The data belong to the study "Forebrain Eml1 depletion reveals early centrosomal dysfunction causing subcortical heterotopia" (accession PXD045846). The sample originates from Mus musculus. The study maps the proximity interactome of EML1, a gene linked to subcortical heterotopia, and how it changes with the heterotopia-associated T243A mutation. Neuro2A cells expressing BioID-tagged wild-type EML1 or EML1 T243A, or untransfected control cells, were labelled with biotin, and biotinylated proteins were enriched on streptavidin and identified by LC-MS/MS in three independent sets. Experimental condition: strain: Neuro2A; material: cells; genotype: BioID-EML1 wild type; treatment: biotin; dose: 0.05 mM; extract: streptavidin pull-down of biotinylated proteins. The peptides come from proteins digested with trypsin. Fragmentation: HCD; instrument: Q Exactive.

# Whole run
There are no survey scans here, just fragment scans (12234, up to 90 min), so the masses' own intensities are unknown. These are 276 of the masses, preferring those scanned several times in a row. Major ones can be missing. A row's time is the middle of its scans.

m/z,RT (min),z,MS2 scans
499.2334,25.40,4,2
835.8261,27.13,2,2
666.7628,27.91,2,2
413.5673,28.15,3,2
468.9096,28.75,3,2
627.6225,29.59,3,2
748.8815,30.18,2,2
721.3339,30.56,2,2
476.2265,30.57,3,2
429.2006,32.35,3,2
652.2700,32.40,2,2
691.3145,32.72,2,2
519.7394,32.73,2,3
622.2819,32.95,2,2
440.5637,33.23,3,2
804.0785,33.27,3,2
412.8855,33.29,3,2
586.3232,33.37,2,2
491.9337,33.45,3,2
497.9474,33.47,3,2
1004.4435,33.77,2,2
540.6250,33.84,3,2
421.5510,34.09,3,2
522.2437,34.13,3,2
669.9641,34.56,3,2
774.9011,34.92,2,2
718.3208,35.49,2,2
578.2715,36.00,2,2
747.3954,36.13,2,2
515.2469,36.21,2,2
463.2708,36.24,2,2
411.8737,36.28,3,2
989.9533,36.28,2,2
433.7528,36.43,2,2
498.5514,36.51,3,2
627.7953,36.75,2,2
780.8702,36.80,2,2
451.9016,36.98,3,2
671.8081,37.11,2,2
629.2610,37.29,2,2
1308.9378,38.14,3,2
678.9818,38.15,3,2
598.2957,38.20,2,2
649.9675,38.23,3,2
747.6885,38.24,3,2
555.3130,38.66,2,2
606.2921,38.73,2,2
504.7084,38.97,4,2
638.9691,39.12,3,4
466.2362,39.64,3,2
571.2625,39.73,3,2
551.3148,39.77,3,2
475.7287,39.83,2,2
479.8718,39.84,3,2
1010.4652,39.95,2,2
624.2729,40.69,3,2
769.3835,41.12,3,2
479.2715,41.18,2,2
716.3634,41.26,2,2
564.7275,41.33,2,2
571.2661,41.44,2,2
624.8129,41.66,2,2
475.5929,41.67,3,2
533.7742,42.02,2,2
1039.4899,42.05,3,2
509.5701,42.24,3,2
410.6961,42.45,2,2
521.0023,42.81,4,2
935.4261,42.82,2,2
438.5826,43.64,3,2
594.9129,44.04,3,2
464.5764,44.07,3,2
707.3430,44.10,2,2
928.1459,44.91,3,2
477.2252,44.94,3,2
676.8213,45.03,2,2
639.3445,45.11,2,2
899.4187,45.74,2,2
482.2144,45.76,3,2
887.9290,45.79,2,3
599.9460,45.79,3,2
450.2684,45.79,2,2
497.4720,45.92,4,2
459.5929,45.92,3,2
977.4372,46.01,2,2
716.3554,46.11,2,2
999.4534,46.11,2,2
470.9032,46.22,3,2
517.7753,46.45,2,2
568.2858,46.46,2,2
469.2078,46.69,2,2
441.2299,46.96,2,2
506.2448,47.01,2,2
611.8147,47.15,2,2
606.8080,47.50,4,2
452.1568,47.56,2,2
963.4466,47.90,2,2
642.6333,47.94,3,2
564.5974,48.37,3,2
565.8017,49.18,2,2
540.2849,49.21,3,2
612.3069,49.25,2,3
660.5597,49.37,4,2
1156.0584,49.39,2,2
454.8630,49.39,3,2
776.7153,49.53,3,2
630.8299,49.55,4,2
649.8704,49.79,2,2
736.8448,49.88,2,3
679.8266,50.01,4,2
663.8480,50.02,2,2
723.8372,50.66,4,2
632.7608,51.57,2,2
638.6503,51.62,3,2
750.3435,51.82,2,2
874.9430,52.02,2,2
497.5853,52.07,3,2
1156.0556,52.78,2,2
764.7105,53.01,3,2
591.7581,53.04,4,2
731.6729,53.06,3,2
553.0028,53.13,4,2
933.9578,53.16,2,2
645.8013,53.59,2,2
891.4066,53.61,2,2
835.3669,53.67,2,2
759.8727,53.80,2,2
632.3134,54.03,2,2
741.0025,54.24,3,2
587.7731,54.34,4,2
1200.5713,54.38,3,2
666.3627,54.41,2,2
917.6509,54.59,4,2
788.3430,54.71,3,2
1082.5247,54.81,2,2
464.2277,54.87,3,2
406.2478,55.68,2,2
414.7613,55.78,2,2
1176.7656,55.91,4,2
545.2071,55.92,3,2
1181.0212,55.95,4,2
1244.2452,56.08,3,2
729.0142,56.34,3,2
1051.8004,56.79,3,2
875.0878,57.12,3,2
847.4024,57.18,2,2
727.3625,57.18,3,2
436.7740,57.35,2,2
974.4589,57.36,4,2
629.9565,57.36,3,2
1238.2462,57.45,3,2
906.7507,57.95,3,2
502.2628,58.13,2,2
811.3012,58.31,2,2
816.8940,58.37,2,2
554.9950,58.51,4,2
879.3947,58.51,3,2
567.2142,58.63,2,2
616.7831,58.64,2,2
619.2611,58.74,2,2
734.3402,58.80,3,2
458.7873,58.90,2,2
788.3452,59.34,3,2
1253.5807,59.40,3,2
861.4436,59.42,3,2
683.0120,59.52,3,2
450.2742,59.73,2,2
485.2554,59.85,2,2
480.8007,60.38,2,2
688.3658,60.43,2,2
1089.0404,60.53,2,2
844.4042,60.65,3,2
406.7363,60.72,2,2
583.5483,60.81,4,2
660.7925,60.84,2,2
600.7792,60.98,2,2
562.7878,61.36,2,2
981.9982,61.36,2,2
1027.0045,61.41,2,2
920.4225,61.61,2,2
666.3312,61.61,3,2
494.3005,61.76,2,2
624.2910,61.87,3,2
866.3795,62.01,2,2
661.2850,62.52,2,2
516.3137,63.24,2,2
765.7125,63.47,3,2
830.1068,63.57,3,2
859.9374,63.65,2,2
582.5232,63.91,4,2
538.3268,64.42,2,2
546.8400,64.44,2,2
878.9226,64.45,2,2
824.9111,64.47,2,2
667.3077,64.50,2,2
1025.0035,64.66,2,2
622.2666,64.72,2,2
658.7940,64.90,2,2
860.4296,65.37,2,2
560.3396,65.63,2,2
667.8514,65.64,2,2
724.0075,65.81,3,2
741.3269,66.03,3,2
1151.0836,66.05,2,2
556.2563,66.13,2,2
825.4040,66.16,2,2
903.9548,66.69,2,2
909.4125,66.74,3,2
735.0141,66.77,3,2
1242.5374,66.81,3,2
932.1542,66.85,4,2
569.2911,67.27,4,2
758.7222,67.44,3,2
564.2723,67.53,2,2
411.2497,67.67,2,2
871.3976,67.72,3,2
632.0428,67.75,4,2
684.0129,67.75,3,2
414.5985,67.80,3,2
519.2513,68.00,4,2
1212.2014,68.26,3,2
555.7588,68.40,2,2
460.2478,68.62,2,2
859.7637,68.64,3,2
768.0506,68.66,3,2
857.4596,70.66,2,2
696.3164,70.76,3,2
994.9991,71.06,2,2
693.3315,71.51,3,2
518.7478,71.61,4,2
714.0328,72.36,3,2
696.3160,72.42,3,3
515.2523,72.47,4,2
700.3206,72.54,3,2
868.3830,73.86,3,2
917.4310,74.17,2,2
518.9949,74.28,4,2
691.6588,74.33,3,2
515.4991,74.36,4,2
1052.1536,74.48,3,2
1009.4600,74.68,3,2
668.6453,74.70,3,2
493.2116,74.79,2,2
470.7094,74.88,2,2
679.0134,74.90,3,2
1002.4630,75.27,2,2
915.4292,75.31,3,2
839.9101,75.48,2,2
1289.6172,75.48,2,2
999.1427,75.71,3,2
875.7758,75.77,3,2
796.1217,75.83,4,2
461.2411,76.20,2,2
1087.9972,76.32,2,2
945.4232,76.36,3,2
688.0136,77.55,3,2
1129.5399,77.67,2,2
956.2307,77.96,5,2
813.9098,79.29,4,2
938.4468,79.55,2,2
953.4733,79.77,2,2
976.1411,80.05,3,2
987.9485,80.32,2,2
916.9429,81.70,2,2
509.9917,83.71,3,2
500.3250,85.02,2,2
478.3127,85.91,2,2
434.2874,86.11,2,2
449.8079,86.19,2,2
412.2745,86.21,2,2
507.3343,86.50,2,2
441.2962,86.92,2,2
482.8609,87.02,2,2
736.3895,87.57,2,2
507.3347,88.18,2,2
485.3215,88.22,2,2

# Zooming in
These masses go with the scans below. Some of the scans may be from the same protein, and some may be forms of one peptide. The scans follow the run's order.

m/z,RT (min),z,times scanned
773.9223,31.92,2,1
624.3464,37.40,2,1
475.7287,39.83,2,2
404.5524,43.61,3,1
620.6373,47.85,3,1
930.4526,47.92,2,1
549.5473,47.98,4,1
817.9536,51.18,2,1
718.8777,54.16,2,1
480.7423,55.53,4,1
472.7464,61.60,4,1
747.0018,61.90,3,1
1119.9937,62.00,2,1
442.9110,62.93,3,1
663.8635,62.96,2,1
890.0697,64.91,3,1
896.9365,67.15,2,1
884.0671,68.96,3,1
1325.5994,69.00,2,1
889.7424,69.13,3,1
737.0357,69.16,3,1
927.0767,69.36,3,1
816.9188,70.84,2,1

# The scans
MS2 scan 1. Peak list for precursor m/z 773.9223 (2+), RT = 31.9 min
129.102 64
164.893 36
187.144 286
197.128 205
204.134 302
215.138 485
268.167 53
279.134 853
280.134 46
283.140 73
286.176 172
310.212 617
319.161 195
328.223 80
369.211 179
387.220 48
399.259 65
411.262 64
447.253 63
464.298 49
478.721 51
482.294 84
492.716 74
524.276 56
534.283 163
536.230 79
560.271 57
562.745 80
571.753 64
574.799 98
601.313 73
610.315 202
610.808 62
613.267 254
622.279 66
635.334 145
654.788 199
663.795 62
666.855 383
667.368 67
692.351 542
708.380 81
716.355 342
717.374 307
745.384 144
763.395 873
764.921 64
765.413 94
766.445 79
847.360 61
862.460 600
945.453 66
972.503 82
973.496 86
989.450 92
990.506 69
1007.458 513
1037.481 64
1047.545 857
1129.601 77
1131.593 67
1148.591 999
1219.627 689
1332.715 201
Matched peaks: 204.134 = y2; 319.161 = y3; 447.253 = y4; 534.283 = y5; 635.334 = y6; 692.351 = y7; 763.395 = y8; 862.460 = y9; 990.506 = y10; 1047.545 = y11; 524.276 = y11(2+); 1148.591 = y12; 574.799 = y12(2+); 1219.627 = y13; 610.315 = y13(2+); 1332.715 = y14; 666.855 = y14(2+); 717.374 = y15(2+); 215.138 = b2; 328.223 = b3; 399.259 = b4; 129.102 = y1-H2O; 745.384 = y8-H2O; 972.503 = y10-H2O; 973.496 = y10-NH3; 601.313 = y13-H2O(2+); 708.380 = y15-H2O(2+); 197.128 = b2-H2O; 310.212 = b3-H2O; 482.294 = b5-H2O; 667.368 = b7-H2O; 766.445 = b8-H2O; 187.144 = a2; 764.921 = precursor-H2O(2+); 765.413 = precursor-NH3(2+); 268.167 = TIA-H2O internal; 286.176 = TIA internal; 387.220 = TIAT internal
Ranking:
* ITIATGQVAGTSKDGK (prob. 0.99)
Source protein: Echinoderm microtubule-associated protein-like 1 (Eml1, Q05BC3)

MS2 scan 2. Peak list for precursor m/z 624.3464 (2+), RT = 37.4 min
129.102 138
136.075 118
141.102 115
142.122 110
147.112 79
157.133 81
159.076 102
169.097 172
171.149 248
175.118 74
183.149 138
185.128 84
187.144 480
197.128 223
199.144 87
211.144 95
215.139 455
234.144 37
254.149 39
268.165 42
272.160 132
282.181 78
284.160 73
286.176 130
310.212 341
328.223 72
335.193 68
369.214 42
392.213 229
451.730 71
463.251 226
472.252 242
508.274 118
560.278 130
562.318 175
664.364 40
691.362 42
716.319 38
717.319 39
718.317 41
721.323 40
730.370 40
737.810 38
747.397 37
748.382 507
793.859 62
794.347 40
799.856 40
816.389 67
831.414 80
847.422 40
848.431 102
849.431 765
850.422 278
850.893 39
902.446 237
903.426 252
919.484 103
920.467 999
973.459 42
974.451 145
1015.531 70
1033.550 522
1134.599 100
Against scan 1, this peptide measures about 299.15 Da lighter. Shared peaks include that scan's b2 and b3. Shifted by that mass: that scan's y10 to 691.362 (y7 here), y11 to 748.382 (y8 here), y12 to 849.431 (y9 here), y13 to 920.467 (y10 here), y14 to 1033.550 (y11 here).
Matched peaks: 147.112 = y1; 234.144 = y2; 335.193 = y3; 392.213 = y4; 463.251 = y5; 562.318 = y6; 691.362 = y7; 748.382 = y8; 849.431 = y9; 920.467 = y10; 1033.550 = y11; 1134.599 = y12; 215.139 = b2; 328.223 = b3; 129.102 = y1-H2O; 730.370 = y8-H2O; 831.414 = y9-H2O; 451.730 = y10-H2O(2+); 1015.531 = y11-H2O; 508.274 = y11-H2O(2+); 197.128 = b2-H2O; 310.212 = b3-H2O; 187.144 = a2; 157.133 = IA-CO internal; 159.076 = TG internal; 185.128 = IA internal; 268.165 = TIA-H2O internal; 286.176 = TIA internal
Ranking:
* ITIATGQ[+0.9840]VAGTSK (prob. 0.99)
Source protein: Echinoderm microtubule-associated protein-like 1 (Eml1, Q05BC3)

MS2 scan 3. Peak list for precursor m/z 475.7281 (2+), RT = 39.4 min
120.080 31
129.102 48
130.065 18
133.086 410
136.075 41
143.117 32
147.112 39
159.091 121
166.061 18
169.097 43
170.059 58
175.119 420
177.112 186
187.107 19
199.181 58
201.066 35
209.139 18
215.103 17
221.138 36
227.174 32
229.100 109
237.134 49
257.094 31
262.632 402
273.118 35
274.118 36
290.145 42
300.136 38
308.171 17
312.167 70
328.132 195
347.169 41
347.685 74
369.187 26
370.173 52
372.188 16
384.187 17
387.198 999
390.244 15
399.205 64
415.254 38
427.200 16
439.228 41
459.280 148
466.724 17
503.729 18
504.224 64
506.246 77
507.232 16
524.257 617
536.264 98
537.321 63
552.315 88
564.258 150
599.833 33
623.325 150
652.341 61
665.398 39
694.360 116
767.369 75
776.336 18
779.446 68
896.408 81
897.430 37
Matched peaks: 175.119 = y1; 290.145 = y2; 387.198 = y3; 524.257 = y4; 262.632 = y4(2+); 623.325 = y5; 312.167 = y5(2+); 694.360 = y6; 347.685 = y6(2+); 257.094 = b2; 328.132 = b3; 427.200 = b4; 564.258 = b5; 776.336 = b7; 273.118 = y2-NH3; 369.187 = y3-H2O; 370.173 = y3-NH3; 506.246 = y4-H2O; 507.232 = y4-NH3; 229.100 = a2; 300.136 = a3; 399.205 = a4; 536.264 = a5; 466.724 = precursor-H2O(2+); 209.139 = VH-CO internal; 237.134 = VH internal; 308.171 = AVH internal
Ranking:
* C[+39.9949]LAVHPDR (prob. 0.75)
* none of these (prob. 0.25)
Source protein: Echinoderm microtubule-associated protein-like 1 (Eml1, Q05BC3), if the peptide is right

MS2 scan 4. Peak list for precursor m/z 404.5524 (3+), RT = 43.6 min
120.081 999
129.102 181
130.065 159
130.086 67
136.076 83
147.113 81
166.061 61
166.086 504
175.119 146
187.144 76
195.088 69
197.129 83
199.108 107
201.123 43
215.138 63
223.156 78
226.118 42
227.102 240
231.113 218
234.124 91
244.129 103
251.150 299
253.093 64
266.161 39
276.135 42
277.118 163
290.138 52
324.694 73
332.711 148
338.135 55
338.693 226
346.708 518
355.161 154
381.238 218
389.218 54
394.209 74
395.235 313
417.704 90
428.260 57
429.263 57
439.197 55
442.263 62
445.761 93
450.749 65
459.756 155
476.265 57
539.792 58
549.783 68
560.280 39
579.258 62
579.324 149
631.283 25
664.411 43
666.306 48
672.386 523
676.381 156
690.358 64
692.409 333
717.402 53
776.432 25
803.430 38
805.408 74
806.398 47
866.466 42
Matched peaks: 166.086 = y1; 549.783 = y9(2+); 251.150 = b2; 579.324 = b5; 692.409 = b6; 346.708 = b6(2+); 395.235 = b7(2+); 459.756 = b8(2+); 276.135 = y2-H2O; 277.118 = y2-NH3; 450.749 = b8-H2O(2+); 223.156 = a2; 664.411 = a6; 199.108 = PE-CO internal; 227.102 = PE internal; 266.161 = HK internal; 355.161 = PEQ internal; 442.263 = KAEI internal; 120.081 = imm(F)
Ranking:
* LHKAEIPEQF (prob. 0.99)
Source protein: Echinoderm microtubule-associated protein-like 1 (Eml1, Q05BC3)

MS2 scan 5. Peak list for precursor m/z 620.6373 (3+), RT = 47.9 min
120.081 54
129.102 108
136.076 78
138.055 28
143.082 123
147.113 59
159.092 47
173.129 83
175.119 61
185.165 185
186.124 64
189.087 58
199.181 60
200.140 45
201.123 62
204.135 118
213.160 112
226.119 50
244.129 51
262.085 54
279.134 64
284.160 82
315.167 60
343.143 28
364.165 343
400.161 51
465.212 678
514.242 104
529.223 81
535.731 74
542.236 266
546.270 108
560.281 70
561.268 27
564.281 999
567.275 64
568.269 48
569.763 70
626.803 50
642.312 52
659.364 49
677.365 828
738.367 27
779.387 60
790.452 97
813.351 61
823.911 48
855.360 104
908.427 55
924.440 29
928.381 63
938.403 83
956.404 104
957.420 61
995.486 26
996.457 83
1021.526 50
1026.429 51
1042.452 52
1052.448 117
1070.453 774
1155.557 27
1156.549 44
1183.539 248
Matched peaks: 147.113 = y1; 204.135 = y2; 364.165 = y3; 465.212 = y4; 564.281 = y5; 677.365 = y6; 790.452 = y7; 143.082 = b2; 542.236 = b5; 855.360 = b8; 956.404 = b9; 1070.453 = b10; 535.731 = b10(2+); 1183.539 = b11; 129.102 = y1-H2O; 186.124 = y2-H2O; 546.270 = y5-H2O; 938.403 = b9-H2O; 1052.448 = b10-H2O; 514.242 = a5; 1042.452 = a10; 173.129 = VT-CO internal; 185.165 = IV-CO internal; 201.123 = VT internal; 213.160 = IV internal; 262.085 = TC[+57.0215] internal; 400.161 = DFH internal; 529.223 = PTDTN internal; 642.312 = PTDTNI internal; 120.081 = imm(F)
Ranking:
* AADFHPTDTNIIVTC[+57.0215]GK (prob. 0.99)
Source protein: Echinoderm microtubule-associated protein-like 1 (Eml1, Q05BC3)

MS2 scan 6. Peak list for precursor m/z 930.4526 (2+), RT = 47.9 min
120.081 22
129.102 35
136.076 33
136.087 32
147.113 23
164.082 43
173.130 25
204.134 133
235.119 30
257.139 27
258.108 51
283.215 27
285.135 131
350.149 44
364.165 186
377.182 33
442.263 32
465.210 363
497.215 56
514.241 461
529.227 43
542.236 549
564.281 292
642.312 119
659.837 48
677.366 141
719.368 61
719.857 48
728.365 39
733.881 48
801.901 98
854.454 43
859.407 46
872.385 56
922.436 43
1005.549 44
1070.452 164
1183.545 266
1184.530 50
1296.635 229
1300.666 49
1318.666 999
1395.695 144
Same neutral mass as scan 5, at another charge and at about the same time. Shared peaks include that scan's b10, b11, y1, y2, y3, y4, y5 and y6.
Matched peaks: 147.113 = y1; 204.134 = y2; 364.165 = y3; 465.210 = y4; 564.281 = y5; 677.366 = y6; 1005.549 = y9; 1318.666 = y12; 659.837 = y12(2+); 728.365 = y13(2+); 801.901 = y14(2+); 859.407 = y15(2+); 258.108 = b3; 542.236 = b5; 1070.452 = b10; 1183.545 = b11; 1395.695 = b13; 129.102 = y1-H2O; 1300.666 = y12-H2O; 719.368 = y13-H2O(2+); 719.857 = y13-NH3(2+); 514.241 = a5; 235.119 = HP internal; 257.139 = FH-CO internal; 285.135 = FH internal; 442.263 = TNII internal; 497.215 = DFHP internal; 529.227 = PTDTN internal; 642.312 = PTDTNI internal; 120.081 = imm(F)
Ranking:
* AADFHPTDTNIIVTC[+57.0215]GK (prob. 0.99)
Source protein: Echinoderm microtubule-associated protein-like 1 (Eml1, Q05BC3)

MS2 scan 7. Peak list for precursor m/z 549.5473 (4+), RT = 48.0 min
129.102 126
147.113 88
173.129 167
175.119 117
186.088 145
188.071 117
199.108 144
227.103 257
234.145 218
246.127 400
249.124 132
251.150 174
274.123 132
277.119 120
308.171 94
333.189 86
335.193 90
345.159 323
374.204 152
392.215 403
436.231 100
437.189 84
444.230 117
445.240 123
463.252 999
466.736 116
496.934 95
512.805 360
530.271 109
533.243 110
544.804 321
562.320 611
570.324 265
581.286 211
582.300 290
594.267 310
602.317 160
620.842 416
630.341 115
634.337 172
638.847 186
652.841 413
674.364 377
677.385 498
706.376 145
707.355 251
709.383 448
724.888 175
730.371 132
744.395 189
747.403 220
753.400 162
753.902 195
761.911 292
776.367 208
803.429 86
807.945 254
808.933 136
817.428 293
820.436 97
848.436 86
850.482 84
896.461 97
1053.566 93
Against scan 2, the neutral mass is about 947.48 Da heavier. The peaks in common include that scan's y1, y2, y3, y4, y5 and y6.
Matched peaks: 147.113 = y1; 234.145 = y2; 335.193 = y3; 392.215 = y4; 463.252 = y5; 562.320 = y6; 747.403 = y8; 374.204 = y8(2+); 807.945 = y16(2+); 274.123 = b2; 345.159 = b3; 444.230 = b4; 581.286 = b5; 582.300 = b10(2+); 638.847 = b11(2+); 674.364 = b12(2+); 724.888 = b13(2+); 753.400 = b14(2+); 817.428 = b15(2+); 129.102 = y1-H2O; 445.240 = y5-H2O; 730.371 = y8-NH3; 744.395 = b14-H2O(2+); 246.127 = a2; 186.088 = GQ internal; 308.171 = AVH internal; 753.902 = b14(2+) 13C
Ranking:
* C[+57.0215]LAVHPDRITIATGQVAGTSK (prob. 0.99)
Source protein: Echinoderm microtubule-associated protein-like 1 (Eml1, Q05BC3)

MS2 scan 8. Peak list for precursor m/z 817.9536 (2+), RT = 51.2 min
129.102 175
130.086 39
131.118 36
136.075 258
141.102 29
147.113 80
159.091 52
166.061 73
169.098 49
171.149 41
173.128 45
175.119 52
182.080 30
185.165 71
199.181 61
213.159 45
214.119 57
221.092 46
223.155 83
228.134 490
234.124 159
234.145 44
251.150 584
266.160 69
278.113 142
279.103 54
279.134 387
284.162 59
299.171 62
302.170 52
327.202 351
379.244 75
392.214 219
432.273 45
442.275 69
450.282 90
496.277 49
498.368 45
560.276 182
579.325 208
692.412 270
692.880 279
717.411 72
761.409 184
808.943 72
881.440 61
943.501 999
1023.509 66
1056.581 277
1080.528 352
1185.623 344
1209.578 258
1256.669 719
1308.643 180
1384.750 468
Relative to scan 4, the neutral mass is about 423.26 Da heavier. The peaks in common include that scan's b2, b5 and b6. Shifted by that mass, divided by the ion's charge: that scan's y9(2+) to 761.409 (y13(2+) here).
Matched peaks: 175.119 = y1; 442.275 = y4; 717.411 = y6; 943.501 = y8; 1056.581 = y9; 1185.623 = y10; 1256.669 = y11; 1384.750 = y12; 692.880 = y12(2+); 761.409 = y13(2+); 251.150 = b2; 379.244 = b3; 450.282 = b4; 579.325 = b5; 692.412 = b6; 432.273 = b4-H2O; 223.155 = a2; 808.943 = precursor-H2O(2+); 266.160 = HK internal
Ranking:
* LHKAEIPEQFGPIR (prob. 0.99)
Source protein: Echinoderm microtubule-associated protein-like 1 (Eml1, Q05BC3)

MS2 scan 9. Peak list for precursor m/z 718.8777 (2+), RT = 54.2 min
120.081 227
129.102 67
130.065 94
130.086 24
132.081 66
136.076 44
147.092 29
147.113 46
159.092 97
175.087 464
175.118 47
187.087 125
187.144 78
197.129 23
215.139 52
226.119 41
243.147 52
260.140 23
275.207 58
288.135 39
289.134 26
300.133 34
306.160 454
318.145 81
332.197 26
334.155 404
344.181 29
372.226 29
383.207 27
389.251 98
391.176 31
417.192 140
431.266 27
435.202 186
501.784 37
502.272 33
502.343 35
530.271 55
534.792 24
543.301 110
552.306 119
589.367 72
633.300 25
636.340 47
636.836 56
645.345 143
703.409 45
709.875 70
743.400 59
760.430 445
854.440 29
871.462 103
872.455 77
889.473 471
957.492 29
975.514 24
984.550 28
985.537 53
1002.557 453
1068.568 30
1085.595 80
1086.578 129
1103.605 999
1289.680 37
Matched peaks: 147.113 = y1; 275.207 = y2; 389.251 = y3; 589.367 = y5; 703.409 = y6; 760.430 = y7; 889.473 = y8; 1002.557 = y9; 501.784 = y9(2+); 1103.605 = y10; 552.306 = y10(2+); 1289.680 = y11; 645.345 = y11(2+); 334.155 = b2; 435.202 = b3; 129.102 = y1-H2O; 130.086 = y1-NH3; 372.226 = y3-NH3; 743.400 = y7-NH3; 871.462 = y8-H2O; 984.550 = y9-H2O; 985.537 = y9-NH3; 1085.595 = y10-H2O; 1086.578 = y10-NH3; 543.301 = y10-H2O(2+); 636.340 = y11-H2O(2+); 636.836 = y11-NH3(2+); 417.192 = b3-H2O; 530.271 = b4-H2O; 306.160 = a2; 709.875 = precursor-H2O(2+); 187.144 = TL-CO internal; 197.129 = TL-H2O internal; 215.139 = TL internal; 243.147 = NK internal; 260.140 = WT-CO internal; 288.135 = WT internal; 344.181 = TLE internal; 120.081 = imm(F); 159.092 = imm(W)
Ranking:
* FWTLEGNSLNKK (prob. 0.99)
Source protein: Echinoderm microtubule-associated protein-like 1 (Eml1, Q05BC3)

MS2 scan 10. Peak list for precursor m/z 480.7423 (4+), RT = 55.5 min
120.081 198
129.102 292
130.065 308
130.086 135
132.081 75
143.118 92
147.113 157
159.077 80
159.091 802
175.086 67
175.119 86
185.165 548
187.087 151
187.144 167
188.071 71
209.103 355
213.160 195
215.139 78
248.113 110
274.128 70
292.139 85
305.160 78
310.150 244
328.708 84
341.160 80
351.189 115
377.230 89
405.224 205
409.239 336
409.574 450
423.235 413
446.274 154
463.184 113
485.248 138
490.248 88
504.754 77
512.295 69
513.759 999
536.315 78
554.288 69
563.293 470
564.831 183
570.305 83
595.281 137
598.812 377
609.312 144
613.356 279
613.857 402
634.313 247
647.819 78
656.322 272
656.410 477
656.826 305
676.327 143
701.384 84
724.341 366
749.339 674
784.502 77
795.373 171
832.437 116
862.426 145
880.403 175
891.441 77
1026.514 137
Matched peaks: 147.113 = y1; 676.327 = y5; 832.437 = y6; 485.248 = y7(2+); 1026.514 = y8; 513.759 = y8(2+); 563.293 = y9(2+); 598.812 = y10(2+); 656.322 = y11(2+); 209.103 = b2; 310.150 = b3; 423.235 = b4; 609.312 = b5; 305.160 = b5(2+); 724.341 = b6; 795.373 = b7; 129.102 = y1-H2O; 130.086 = y1-NH3; 463.184 = y3-NH3; 504.754 = y8-H2O(2+); 554.288 = y9-H2O(2+); 292.139 = b3-H2O; 405.224 = b4-H2O; 187.144 = TL-CO internal; 215.139 = TL internal; 351.189 = GHR internal; 159.091 = imm(W); 656.826 = y11(2+) 13C
Ranking:
* HATLWDAVGHRPVW[+31.9898]DK (prob. 0.85)
* none of these (prob. 0.15)
Source protein: Echinoderm microtubule-associated protein-like 1 (Eml1, Q05BC3)

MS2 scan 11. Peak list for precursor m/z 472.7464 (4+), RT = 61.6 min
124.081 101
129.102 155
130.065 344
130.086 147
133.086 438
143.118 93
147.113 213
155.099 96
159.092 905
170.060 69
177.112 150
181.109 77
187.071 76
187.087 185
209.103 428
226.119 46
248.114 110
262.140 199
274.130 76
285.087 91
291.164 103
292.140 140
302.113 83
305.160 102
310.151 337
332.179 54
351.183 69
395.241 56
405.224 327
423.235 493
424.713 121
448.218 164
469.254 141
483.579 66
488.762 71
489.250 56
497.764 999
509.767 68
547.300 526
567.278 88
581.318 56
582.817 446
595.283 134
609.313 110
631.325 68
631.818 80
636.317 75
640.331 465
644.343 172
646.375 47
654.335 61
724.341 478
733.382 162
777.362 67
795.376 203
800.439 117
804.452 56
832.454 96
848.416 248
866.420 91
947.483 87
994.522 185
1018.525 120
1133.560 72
Relative to scan 10, the neutral mass is about 31.98 Da lighter. Recurring here: that scan's b2, b3, b4, b5, b5(2+), b6, b7 and y1. Moved by the same mass, divided by the ion's charge: that scan's y5 to 644.343, y6 to 800.439, y7(2+) to 469.254, y8 to 994.522, y8(2+) to 497.764.
Matched peaks: 147.113 = y1; 262.140 = y2; 448.218 = y3; 644.343 = y5; 800.439 = y6; 469.254 = y7(2+); 994.522 = y8; 497.764 = y8(2+); 332.179 = y8(3+); 547.300 = y9(2+); 582.817 = y10(2+); 640.331 = y11(2+); 489.250 = y12(3+); 209.103 = b2; 310.151 = b3; 423.235 = b4; 609.313 = b5; 305.160 = b5(2+); 724.341 = b6; 795.376 = b7; 129.102 = y1-H2O; 130.086 = y1-NH3; 488.762 = y8-H2O(2+); 631.325 = y11-H2O(2+); 631.818 = y11-NH3(2+); 292.140 = b3-H2O; 405.224 = b4-H2O; 777.362 = b7-H2O; 181.109 = a2; 395.241 = a4; 581.318 = a5; 187.071 = DA internal; 302.113 = WD internal; 159.092 = imm(W)
Ranking:
* HATLWDAVGHRPVWDK (prob. 0.99)
Source protein: Echinoderm microtubule-associated protein-like 1 (Eml1, Q05BC3)

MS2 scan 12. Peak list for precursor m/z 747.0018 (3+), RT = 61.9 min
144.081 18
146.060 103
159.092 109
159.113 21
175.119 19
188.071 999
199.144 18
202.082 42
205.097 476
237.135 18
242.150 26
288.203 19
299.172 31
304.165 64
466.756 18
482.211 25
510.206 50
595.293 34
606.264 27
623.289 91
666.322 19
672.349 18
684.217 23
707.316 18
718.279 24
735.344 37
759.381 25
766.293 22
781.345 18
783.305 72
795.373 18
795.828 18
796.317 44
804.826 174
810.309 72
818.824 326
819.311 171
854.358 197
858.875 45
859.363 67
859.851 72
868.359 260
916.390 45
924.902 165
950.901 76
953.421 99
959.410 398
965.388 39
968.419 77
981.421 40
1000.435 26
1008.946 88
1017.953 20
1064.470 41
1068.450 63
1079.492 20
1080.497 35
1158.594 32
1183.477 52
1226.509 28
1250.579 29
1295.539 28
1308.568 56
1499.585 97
Matched peaks: 205.097 = y1; 304.165 = y2; 202.082 = b2; 510.206 = b6; 623.289 = b7; 854.358 = b9; 953.421 = b10; 1068.450 = b11; 1183.477 = b12; 1499.585 = b15; 818.824 = b16(2+); 868.359 = b17(2+); 924.902 = b18(2+); 968.419 = b19(2+); 1017.953 = b20(2+); 606.264 = b7-NH3; 766.293 = b8-NH3; 810.309 = b16-NH3(2+); 859.363 = b17-H2O(2+); 859.851 = b17-NH3(2+); 916.390 = b18-NH3(2+); 959.410 = b19-H2O(2+); 1008.946 = b20-H2O(2+); 482.211 = a6; 595.293 = a7; 237.135 = HV internal; 159.092 = imm(W)
Ranking:
* SNGGGHLC[+57.0215]AVDDSNDHVLSVW (prob. 0.99)
Source protein: Echinoderm microtubule-associated protein-like 1 (Eml1, Q05BC3)

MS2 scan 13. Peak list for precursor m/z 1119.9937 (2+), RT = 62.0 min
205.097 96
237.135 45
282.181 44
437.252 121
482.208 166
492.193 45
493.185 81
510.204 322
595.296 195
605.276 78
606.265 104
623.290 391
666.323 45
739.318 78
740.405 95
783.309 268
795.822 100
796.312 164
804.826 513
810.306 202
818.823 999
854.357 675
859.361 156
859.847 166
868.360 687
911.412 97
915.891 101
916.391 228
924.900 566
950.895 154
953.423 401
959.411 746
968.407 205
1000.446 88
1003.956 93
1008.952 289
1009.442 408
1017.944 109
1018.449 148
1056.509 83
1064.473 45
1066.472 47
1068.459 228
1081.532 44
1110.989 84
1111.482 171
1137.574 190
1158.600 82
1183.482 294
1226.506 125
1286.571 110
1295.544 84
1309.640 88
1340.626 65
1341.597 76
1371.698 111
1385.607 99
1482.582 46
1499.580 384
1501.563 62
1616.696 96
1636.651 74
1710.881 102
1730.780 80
Same neutral mass as scan 12, at another charge and at about the same time. The peaks in common include that scan's b12, b15, b16(2+), b17(2+), b18(2+), b19(2+), b20(2+) and y1.
Matched peaks: 205.097 = y1; 740.405 = y6; 1056.509 = y9; 1286.571 = y11; 1616.696 = y14; 510.204 = b6; 623.290 = b7; 783.309 = b8; 854.357 = b9; 953.423 = b10; 1068.459 = b11; 1183.482 = b12; 1499.580 = b15; 1636.651 = b16; 818.823 = b16(2+); 868.360 = b17(2+); 924.900 = b18(2+); 968.407 = b19(2+); 1017.944 = b20(2+); 492.193 = b6-H2O; 493.185 = b6-NH3; 605.276 = b7-H2O; 606.265 = b7-NH3; 810.306 = b16-NH3(2+); 859.361 = b17-H2O(2+); 859.847 = b17-NH3(2+); 915.891 = b18-H2O(2+); 916.391 = b18-NH3(2+); 959.411 = b19-H2O(2+); 1008.952 = b20-H2O(2+); 1009.442 = b20-NH3(2+); 482.208 = a6; 595.296 = a7; 1110.989 = precursor-H2O(2+); 1111.482 = precursor-NH3(2+); 237.135 = HV internal; 437.252 = HVLS internal; 1018.449 = b20(2+) 13C
Ranking:
* SNGGGHLC[+57.0215]AVDDSNDHVLSVW (prob. 0.99)
Source protein: Echinoderm microtubule-associated protein-like 1 (Eml1, Q05BC3)

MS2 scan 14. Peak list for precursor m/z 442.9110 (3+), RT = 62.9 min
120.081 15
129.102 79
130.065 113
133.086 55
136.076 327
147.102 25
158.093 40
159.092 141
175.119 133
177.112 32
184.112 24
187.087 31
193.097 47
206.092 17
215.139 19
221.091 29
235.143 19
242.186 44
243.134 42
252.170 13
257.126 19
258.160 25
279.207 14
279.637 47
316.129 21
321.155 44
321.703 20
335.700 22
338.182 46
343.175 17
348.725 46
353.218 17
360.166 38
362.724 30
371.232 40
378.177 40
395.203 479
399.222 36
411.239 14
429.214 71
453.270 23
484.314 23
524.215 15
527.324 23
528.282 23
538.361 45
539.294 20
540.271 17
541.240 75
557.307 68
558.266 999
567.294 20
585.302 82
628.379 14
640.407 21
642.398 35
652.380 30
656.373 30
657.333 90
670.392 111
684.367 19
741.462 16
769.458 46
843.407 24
Matched peaks: 175.119 = y1; 338.182 = y2; 395.203 = y3; 558.266 = y4; 279.637 = y4(2+); 657.333 = y5; 843.407 = y6; 242.186 = b2; 484.314 = b4; 670.392 = b5; 335.700 = b5(2+); 769.458 = b6; 158.093 = y1-NH3; 321.155 = y2-NH3; 378.177 = y3-NH3; 541.240 = y4-NH3; 652.380 = b5-H2O; 642.398 = a5; 741.462 = a6; 193.097 = YG-CO internal; 215.139 = LE-CO internal; 221.091 = YG internal; 243.134 = LE internal; 316.129 = EW internal; 429.214 = LEW internal; 528.282 = LEWV internal; 557.307 = KLEW internal; 136.076 = imm(Y); 159.092 = imm(W)
Ranking:
* LKLEWVYGYR (prob. 0.98)
Source protein: Echinoderm microtubule-associated protein-like 1 (Eml1, Q05BC3) (or a close relative)

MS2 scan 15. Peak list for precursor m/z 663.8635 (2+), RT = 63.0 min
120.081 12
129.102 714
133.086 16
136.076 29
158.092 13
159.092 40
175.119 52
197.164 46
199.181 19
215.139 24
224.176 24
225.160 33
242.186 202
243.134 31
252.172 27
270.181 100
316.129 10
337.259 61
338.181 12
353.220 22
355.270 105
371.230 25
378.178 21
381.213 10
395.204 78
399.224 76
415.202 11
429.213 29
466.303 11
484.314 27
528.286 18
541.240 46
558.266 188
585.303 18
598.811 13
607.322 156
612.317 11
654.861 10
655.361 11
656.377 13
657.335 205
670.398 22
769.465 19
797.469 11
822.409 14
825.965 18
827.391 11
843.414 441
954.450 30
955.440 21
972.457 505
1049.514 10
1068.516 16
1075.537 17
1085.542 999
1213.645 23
Same neutral mass as scan 14, at another charge and at about the same time. The peaks in common include that scan's b5, b6, y1, y2, y3, y4, y5 and y6.
Matched peaks: 175.119 = y1; 338.181 = y2; 395.204 = y3; 558.266 = y4; 657.335 = y5; 843.414 = y6; 972.457 = y7; 1085.542 = y8; 1213.645 = y9; 607.322 = y9(2+); 242.186 = b2; 355.270 = b3; 484.314 = b4; 670.398 = b5; 769.465 = b6; 158.092 = y1-NH3; 378.178 = y3-NH3; 541.240 = y4-NH3; 954.450 = y7-H2O; 1068.516 = y8-NH3; 598.811 = y9-NH3(2+); 224.176 = b2-H2O; 225.160 = b2-NH3; 337.259 = b3-H2O; 466.303 = b4-H2O; 654.861 = precursor-H2O(2+); 215.139 = LE-CO internal; 243.134 = LE internal; 316.129 = EW internal; 353.220 = KLE-H2O internal; 371.230 = KLE internal; 429.213 = LEW internal; 136.076 = imm(Y); 159.092 = imm(W); 655.361 = precursor-H2O(2+) 13C
Ranking:
* LKLEWVYGYR (prob. 0.99)
Source protein: Echinoderm microtubule-associated protein-like 1 (Eml1, Q05BC3) (or a close relative)

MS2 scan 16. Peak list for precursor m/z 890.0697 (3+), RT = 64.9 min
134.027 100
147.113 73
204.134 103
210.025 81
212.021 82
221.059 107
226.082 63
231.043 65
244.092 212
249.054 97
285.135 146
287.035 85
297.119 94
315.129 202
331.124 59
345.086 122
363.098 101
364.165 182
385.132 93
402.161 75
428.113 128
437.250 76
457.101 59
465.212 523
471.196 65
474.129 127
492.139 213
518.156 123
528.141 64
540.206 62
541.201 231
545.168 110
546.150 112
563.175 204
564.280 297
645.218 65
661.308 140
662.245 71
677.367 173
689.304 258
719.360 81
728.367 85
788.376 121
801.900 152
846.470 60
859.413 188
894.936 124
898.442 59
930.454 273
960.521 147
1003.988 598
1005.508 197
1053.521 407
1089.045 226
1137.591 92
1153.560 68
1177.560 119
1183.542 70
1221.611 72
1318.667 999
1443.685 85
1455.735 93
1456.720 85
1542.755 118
Against scan 6, this peptide measures about 808.30 Da heavier. The peaks in common include scan 6's y3, y4, y5, y6, y12, y13(2+), y14(2+) and y15(2+).
Matched peaks: 147.113 = y1; 204.134 = y2; 364.165 = y3; 465.212 = y4; 564.280 = y5; 677.367 = y6; 1221.611 = y11; 1318.667 = y12; 1455.735 = y13; 728.367 = y13(2+); 801.900 = y14(2+); 859.413 = y15(2+); 894.936 = y16(2+); 930.454 = y17(2+); 1003.988 = y18(2+); 1053.521 = y19(2+); 1089.045 = y20(2+); 1153.560 = y21(2+); 363.098 = b3; 492.139 = b4; 563.175 = b5; 662.245 = b6; 719.360 = y13-H2O(2+); 345.086 = b3-H2O; 474.129 = b4-H2O; 545.168 = b5-H2O; 546.150 = b5-NH3; 645.218 = b6-NH3; 285.135 = FH internal; 331.124 = DTN internal; 471.196 = ADFH internal
Ranking:
* C[+57.0215]SN[+0.9840]EAVFAADFHPTDTNIIVTC[+57.0215]GK (prob. 0.60)
* none of these (prob. 0.40)
Source protein: Echinoderm microtubule-associated protein-like 1 (Eml1, Q05BC3), if the peptide is right

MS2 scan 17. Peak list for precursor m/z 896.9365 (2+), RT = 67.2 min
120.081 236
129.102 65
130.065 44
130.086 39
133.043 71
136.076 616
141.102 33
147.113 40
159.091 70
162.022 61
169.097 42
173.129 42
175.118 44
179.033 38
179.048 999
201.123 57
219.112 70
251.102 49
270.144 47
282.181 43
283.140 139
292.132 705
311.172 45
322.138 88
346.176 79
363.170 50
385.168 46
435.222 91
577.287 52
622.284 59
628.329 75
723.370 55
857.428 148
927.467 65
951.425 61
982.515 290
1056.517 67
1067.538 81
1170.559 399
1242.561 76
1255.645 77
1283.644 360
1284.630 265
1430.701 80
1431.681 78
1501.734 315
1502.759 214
Matched peaks: 179.048 = y1; 292.132 = y2; 363.170 = y3; 201.123 = b2; 435.222 = b4; 927.467 = b9; 1056.517 = b10; 1170.559 = b12; 1283.644 = b13; 1430.701 = b14; 1501.734 = b15; 1242.561 = y12-NH3; 346.176 = b3-H2O; 173.129 = a2; 1255.645 = a13; 219.112 = FA internal; 251.102 = SY internal; 322.138 = SYA internal; 120.081 = imm(F); 133.043 = imm(C(cam)); 136.076 = imm(Y)
Ranking:
* ISYAVQGAHEGGIFALC[+57.0215] (prob. 0.99)
Source protein: Echinoderm microtubule-associated protein-like 1 (Eml1, Q05BC3)

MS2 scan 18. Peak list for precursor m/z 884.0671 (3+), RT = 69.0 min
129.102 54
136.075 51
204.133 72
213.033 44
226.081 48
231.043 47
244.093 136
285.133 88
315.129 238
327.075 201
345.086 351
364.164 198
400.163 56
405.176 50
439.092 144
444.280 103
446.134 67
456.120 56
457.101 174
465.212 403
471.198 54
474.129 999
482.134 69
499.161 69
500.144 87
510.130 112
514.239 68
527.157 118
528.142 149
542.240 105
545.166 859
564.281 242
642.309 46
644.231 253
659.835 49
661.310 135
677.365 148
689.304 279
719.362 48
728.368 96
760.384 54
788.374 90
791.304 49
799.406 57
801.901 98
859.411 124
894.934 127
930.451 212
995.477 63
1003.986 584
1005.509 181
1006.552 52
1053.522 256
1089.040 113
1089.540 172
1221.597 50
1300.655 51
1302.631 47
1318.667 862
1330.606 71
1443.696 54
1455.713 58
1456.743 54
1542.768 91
Against scan 6, the neutral mass is about 790.29 Da heavier. Recurring here: scan 6's y4, y5, y6, y12, y12(2+), y13(2+), y14(2+) and y15(2+).
Matched peaks: 204.133 = y2; 364.164 = y3; 465.212 = y4; 564.281 = y5; 677.365 = y6; 1318.667 = y12; 659.835 = y12(2+); 1455.713 = y13; 728.368 = y13(2+); 801.901 = y14(2+); 859.411 = y15(2+); 894.934 = y16(2+); 930.451 = y17(2+); 1003.986 = y18(2+); 1053.522 = y19(2+); 1089.040 = y20(2+); 231.043 = b2; 345.086 = b3; 474.129 = b4; 545.166 = b5; 644.231 = b6; 791.304 = b7; 129.102 = y1-H2O; 1300.655 = y12-H2O; 719.362 = y13-H2O(2+); 995.477 = y18-NH3(2+); 213.033 = b2-H2O; 327.075 = b3-H2O; 456.120 = b4-H2O; 457.101 = b4-NH3; 527.157 = b5-H2O; 528.142 = b5-NH3; 446.134 = a4; 226.081 = NE-H2O internal; 244.093 = NE internal; 285.133 = FH internal; 315.129 = NEA internal; 400.163 = DFH internal; 405.176 = FAAD internal; 471.198 = ADFH internal; 642.309 = PTDTNI internal; 1089.540 = y20(2+) 13C
Ranking:
* C[+39.9949]SNEAVFAADFHPTDTNIIVTC[+57.0215]GK (prob. 0.75)
* none of these (prob. 0.25)
Source protein: Echinoderm microtubule-associated protein-like 1 (Eml1, Q05BC3), if the peptide is right

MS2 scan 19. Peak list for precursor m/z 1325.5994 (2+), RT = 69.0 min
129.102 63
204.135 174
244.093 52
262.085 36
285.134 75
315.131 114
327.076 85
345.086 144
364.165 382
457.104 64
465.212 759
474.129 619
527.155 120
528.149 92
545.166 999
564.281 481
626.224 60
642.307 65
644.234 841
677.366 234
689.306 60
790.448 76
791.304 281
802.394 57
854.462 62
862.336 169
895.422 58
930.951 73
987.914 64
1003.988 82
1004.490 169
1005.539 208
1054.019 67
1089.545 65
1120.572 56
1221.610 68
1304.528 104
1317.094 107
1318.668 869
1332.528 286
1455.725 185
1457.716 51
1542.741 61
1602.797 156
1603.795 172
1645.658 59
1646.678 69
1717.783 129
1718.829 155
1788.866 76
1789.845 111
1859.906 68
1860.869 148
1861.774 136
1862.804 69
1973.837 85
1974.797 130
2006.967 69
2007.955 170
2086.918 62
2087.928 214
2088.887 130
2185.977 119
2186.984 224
Compared with scan 6, this peptide measures about 790.29 Da heavier. The peaks in common include that scan's y2, y3, y4, y5, y6, y9 and y12. Shifted by that mass: scan 6's b5 to 1332.528 (b12 here), b11 to 1973.837 (b18 here), b13 to 2185.977 (b20 here).
Matched peaks: 204.135 = y2; 364.165 = y3; 465.212 = y4; 564.281 = y5; 677.366 = y6; 790.448 = y7; 1005.539 = y9; 1120.572 = y10; 1221.610 = y11; 1318.668 = y12; 1455.725 = y13; 1602.797 = y14; 1788.866 = y16; 1859.906 = y17; 2006.967 = y18; 1003.988 = y18(2+); 345.086 = b3; 474.129 = b4; 545.166 = b5; 644.234 = b6; 791.304 = b7; 862.336 = b8; 1332.528 = b12; 1645.658 = b15; 1973.837 = b18; 2086.918 = b19; 2185.977 = b20; 129.102 = y1-H2O; 327.076 = b3-H2O; 457.104 = b4-NH3; 527.155 = b5-H2O; 626.224 = b6-H2O; 1304.528 = a12; 1317.094 = precursor-NH3(2+); 244.093 = NE internal; 262.085 = TC[+57.0215] internal; 285.134 = FH internal; 315.131 = NEA internal; 642.307 = PTDTNI internal; 1004.490 = y18(2+) 13C; 1603.795 = y14 13C; 2186.984 = b20 13C
Ranking:
* C[+39.9949]SNEAVFAADFHPTDTNIIVTC[+57.0215]GK (prob. 0.70)
* none of these (prob. 0.30)
Source protein: Echinoderm microtubule-associated protein-like 1 (Eml1, Q05BC3), if the peptide is right

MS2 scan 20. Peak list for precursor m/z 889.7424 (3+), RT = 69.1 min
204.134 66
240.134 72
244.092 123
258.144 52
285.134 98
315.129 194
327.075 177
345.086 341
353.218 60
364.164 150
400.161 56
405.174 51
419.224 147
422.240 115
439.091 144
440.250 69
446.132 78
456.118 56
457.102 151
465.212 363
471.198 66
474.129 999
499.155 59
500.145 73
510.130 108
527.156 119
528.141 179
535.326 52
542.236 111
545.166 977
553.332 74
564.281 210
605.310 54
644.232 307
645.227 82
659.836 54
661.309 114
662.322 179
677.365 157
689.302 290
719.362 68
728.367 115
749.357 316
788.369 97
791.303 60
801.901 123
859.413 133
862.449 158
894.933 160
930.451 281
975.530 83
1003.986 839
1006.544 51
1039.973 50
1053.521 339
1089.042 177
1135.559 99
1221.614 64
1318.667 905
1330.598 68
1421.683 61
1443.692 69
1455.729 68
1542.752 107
Compared with scan 6, this peptide measures about 807.31 Da heavier. Recurring here: that scan's y4, y5, y6, y12, y12(2+), y13(2+), y14(2+) and y15(2+).
Matched peaks: 204.134 = y2; 364.164 = y3; 465.212 = y4; 564.281 = y5; 677.365 = y6; 1221.614 = y11; 1318.667 = y12; 659.836 = y12(2+); 1455.729 = y13; 728.367 = y13(2+); 801.901 = y14(2+); 859.413 = y15(2+); 894.933 = y16(2+); 930.451 = y17(2+); 1003.986 = y18(2+); 1053.521 = y19(2+); 1089.042 = y20(2+); 719.362 = y13-H2O(2+); 345.086 = b3-NH3; 474.129 = b4-NH3; 545.166 = b5-NH3; 644.232 = b6-NH3; 791.303 = b7-NH3; 244.092 = NE internal; 285.134 = FH internal; 315.129 = NEA internal; 400.161 = DFH internal; 405.174 = FAAD internal; 471.198 = ADFH internal
Ranking:
* C[+57.0215]SNEAVFAADFHPTDTNIIVTC[+57.0215]GK (prob. 0.99)
Source protein: Echinoderm microtubule-associated protein-like 1 (Eml1, Q05BC3)
Further peaks fit a co-eluting peptide: VASISLPTSC[+57.0215]ASAGTQC[+57.0215]LISGWGNTK (3+, m/z 889.43): 258.144 = b3; 419.224 = y4; 662.322 = y6; 749.357 = y7; 975.530 = y9; 1135.559 = y10; 1421.683 = y13

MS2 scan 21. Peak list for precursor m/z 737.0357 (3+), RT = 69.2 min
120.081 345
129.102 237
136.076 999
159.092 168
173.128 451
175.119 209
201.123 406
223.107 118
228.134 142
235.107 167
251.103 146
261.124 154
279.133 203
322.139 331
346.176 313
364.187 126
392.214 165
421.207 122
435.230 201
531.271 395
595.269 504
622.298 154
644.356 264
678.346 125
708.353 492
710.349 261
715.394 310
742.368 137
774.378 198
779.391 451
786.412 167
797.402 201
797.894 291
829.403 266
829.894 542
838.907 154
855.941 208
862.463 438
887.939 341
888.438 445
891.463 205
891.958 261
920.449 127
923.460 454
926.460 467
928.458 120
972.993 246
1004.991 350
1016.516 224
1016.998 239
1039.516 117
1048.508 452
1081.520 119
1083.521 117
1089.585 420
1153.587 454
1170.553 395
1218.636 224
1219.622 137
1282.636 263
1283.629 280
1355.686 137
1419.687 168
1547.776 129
Relative to scan 17, the neutral mass is about 416.23 Da heavier. Shared peaks include that scan's b2, b12 and b13. Moved by the same mass: that scan's y1 to 595.269 (y4 here), y2 to 708.353 (y5 here), y3 to 779.391 (y6 here).
Matched peaks: 175.119 = y1; 595.269 = y4; 708.353 = y5; 779.391 = y6; 926.460 = y7; 1153.587 = y10; 1282.636 = y11; 1419.687 = y12; 710.349 = y12(2+); 774.378 = y14(2+); 923.460 = y17(2+); 1004.991 = y18(2+); 1048.508 = y19(2+); 201.123 = b2; 364.187 = b3; 1170.553 = b12; 1283.629 = b13; 887.939 = b17(2+); 531.271 = y4-CH4SO; 644.356 = y5-CH4SO; 715.394 = y6-CH4SO; 862.463 = y7-CH4SO; 1089.585 = y10-CH4SO; 1218.636 = y11-CH4SO; 1355.686 = y12-CH4SO; 678.346 = y12-CH4SO(2+); 829.403 = y15-H2O(2+); 829.894 = y15-NH3(2+); 891.463 = y17-CH4SO(2+); 972.993 = y18-CH4SO(2+); 346.176 = b3-H2O; 742.368 = b15-H2O(2+); 173.128 = a2; 223.107 = SY-CO internal; 228.134 = VQ internal; 235.107 = YA internal; 251.103 = SY internal; 322.139 = SYA internal; 421.207 = SYAV internal; 120.081 = imm(F); 136.076 = imm(Y); 888.438 = b17(2+) 13C; 891.958 = y17-CH4SO(2+) 13C
Ranking:
* ISYAVQGAHEGGIFALC[+57.0215]M[+15.9949]LR (prob. 0.99)
Source protein: Echinoderm microtubule-associated protein-like 1 (Eml1, Q05BC3)

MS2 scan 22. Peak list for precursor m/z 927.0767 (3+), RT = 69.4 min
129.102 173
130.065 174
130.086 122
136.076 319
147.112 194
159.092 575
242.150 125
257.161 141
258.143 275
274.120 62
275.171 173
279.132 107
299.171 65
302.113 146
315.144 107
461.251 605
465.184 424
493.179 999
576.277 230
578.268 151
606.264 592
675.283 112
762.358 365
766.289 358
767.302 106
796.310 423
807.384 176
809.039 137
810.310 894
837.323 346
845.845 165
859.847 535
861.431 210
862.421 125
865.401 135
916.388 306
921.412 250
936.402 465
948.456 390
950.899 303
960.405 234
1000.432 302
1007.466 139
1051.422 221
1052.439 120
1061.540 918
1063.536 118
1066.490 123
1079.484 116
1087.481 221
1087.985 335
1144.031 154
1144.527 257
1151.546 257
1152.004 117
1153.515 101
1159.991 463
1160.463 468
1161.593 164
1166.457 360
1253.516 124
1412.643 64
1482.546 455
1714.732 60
Matched peaks: 147.112 = y1; 275.171 = y2; 461.251 = y3; 576.277 = y4; 762.358 = y5; 861.431 = y6; 948.456 = y7; 1061.540 = y8; 807.384 = y13(2+); 1007.466 = y17(2+); 1087.481 = y18(2+); 1144.031 = y19(2+); 493.179 = b6; 606.264 = b7; 766.289 = b8; 837.323 = b9; 936.402 = b10; 1051.422 = b11; 1166.457 = b12; 1482.546 = b15; 810.310 = b16(2+); 859.847 = b17(2+); 916.388 = b18(2+); 1159.991 = b22(2+); 129.102 = y1-H2O; 130.086 = y1-NH3; 257.161 = y2-H2O; 258.143 = y2-NH3; 950.899 = b19-H2O(2+); 1000.432 = b20-H2O(2+); 465.184 = a6; 578.268 = a7; 921.412 = precursor-NH3(3+); 274.120 = LC[+57.0215] internal; 302.113 = WD internal; 315.144 = WQ internal; 159.092 = imm(W); 1087.985 = y18(2+) 13C; 1144.527 = y19(2+) 13C
Ranking:
* SN[-17.0265]GGGHLC[+57.0215]AVDDSNDHVLSVWDWQK (prob. 0.70)
* none of these (prob. 0.30)
Source protein: Echinoderm microtubule-associated protein-like 1 (Eml1, Q05BC3), if the peptide is right

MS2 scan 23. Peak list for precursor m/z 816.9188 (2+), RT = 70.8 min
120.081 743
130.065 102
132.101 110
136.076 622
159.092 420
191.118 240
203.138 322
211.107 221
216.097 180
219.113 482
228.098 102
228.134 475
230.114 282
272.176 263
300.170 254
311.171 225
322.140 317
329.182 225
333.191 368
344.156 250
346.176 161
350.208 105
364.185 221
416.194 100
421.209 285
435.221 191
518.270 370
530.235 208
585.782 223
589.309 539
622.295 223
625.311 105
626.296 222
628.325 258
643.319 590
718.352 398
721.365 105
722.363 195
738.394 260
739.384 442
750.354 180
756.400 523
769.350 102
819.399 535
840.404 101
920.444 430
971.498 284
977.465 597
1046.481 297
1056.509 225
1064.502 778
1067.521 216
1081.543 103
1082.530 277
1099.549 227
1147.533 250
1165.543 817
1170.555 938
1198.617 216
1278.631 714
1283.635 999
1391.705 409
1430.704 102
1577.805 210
Against scan 17, the neutral mass is about 160.04 Da lighter. Shared peaks include scan 17's b4, b10, b12, b13 and b14. Moved by the same mass: scan 17's y2 to 132.101 (y1 here), y3 to 203.138 (y2 here).
Matched peaks: 132.101 = y1; 203.138 = y2; 350.208 = y3; 971.498 = y10; 1099.549 = y11; 1198.617 = y12; 364.185 = b3; 435.221 = b4; 1056.509 = b10; 1170.555 = b12; 585.782 = b12(2+); 1283.635 = b13; 1430.704 = b14; 1081.543 = y11-H2O; 1082.530 = y11-NH3; 346.176 = b3-H2O; 228.134 = GGI internal; 322.140 = SYA internal; 421.209 = SYAV internal; 120.081 = imm(F); 136.076 = imm(Y)
Ranking:
* ISYAVQGAHEGGIFAL (prob. 0.99)
Source protein: Echinoderm microtubule-associated protein-like 1 (Eml1, Q05BC3)

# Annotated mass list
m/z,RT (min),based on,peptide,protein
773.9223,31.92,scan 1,ITIATGQVAGTSKDGK,Eml1
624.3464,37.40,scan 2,ITIATGQ[+0.9840]VAGTSK,Eml1
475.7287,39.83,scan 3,C[+39.9949]LAVHPDR (uncertain),"Eml1, if the peptide is right"
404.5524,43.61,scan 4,LHKAEIPEQF,Eml1
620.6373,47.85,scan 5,AADFHPTDTNIIVTC[+57.0215]GK,Eml1
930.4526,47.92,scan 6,AADFHPTDTNIIVTC[+57.0215]GK,Eml1
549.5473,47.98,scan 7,C[+57.0215]LAVHPDRITIATGQVAGTSK,Eml1
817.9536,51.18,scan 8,LHKAEIPEQFGPIR,Eml1
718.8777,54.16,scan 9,FWTLEGNSLNKK,Eml1
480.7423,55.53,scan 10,HATLWDAVGHRPVW[+31.9898]DK,Eml1
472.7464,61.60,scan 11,HATLWDAVGHRPVWDK,Eml1
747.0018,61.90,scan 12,SNGGGHLC[+57.0215]AVDDSNDHVLSVW,Eml1
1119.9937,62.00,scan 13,SNGGGHLC[+57.0215]AVDDSNDHVLSVW,Eml1
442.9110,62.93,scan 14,LKLEWVYGYR,Eml1 (or a close relative)
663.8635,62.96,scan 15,LKLEWVYGYR,Eml1 (or a close relative)
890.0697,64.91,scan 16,C[+57.0215]SN[+0.9840]EAVFAADFHPTDTNIIVTC[+57.0215]GK (uncertain),"Eml1, if the peptide is right"
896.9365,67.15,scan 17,ISYAVQGAHEGGIFALC[+57.0215],Eml1
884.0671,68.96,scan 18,C[+39.9949]SNEAVFAADFHPTDTNIIVTC[+57.0215]GK (uncertain),"Eml1, if the peptide is right"
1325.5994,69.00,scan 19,C[+39.9949]SNEAVFAADFHPTDTNIIVTC[+57.0215]GK (uncertain),"Eml1, if the peptide is right"
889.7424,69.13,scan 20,C[+57.0215]SNEAVFAADFHPTDTNIIVTC[+57.0215]GK,Eml1
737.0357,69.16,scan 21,ISYAVQGAHEGGIFALC[+57.0215]M[+15.9949]LR,Eml1
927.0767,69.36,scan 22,SN[-17.0265]GGGHLC[+57.0215]AVDDSNDHVLSVWDWQK (uncertain),"Eml1, if the peptide is right"
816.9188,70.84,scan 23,ISYAVQGAHEGGIFAL,Eml1

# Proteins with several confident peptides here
- Scans 1, 2, 4, 5, 6, 7, 8, 9, 10, 11, 12, 13, 14, 15, 17, 20, 21 and 23: 14 peptides of Echinoderm microtubule-associated protein-like 1 (Eml1, Q05BC3). These scans cover residues 220-229, 275-298, 335-355, 368-391, 396-407, 450-469, 493-506 and 565-580 of its 814 residues. 1 of the peptides could also come from a close relative. Scans 3, 16, 18, 19 and 22 may belong here too.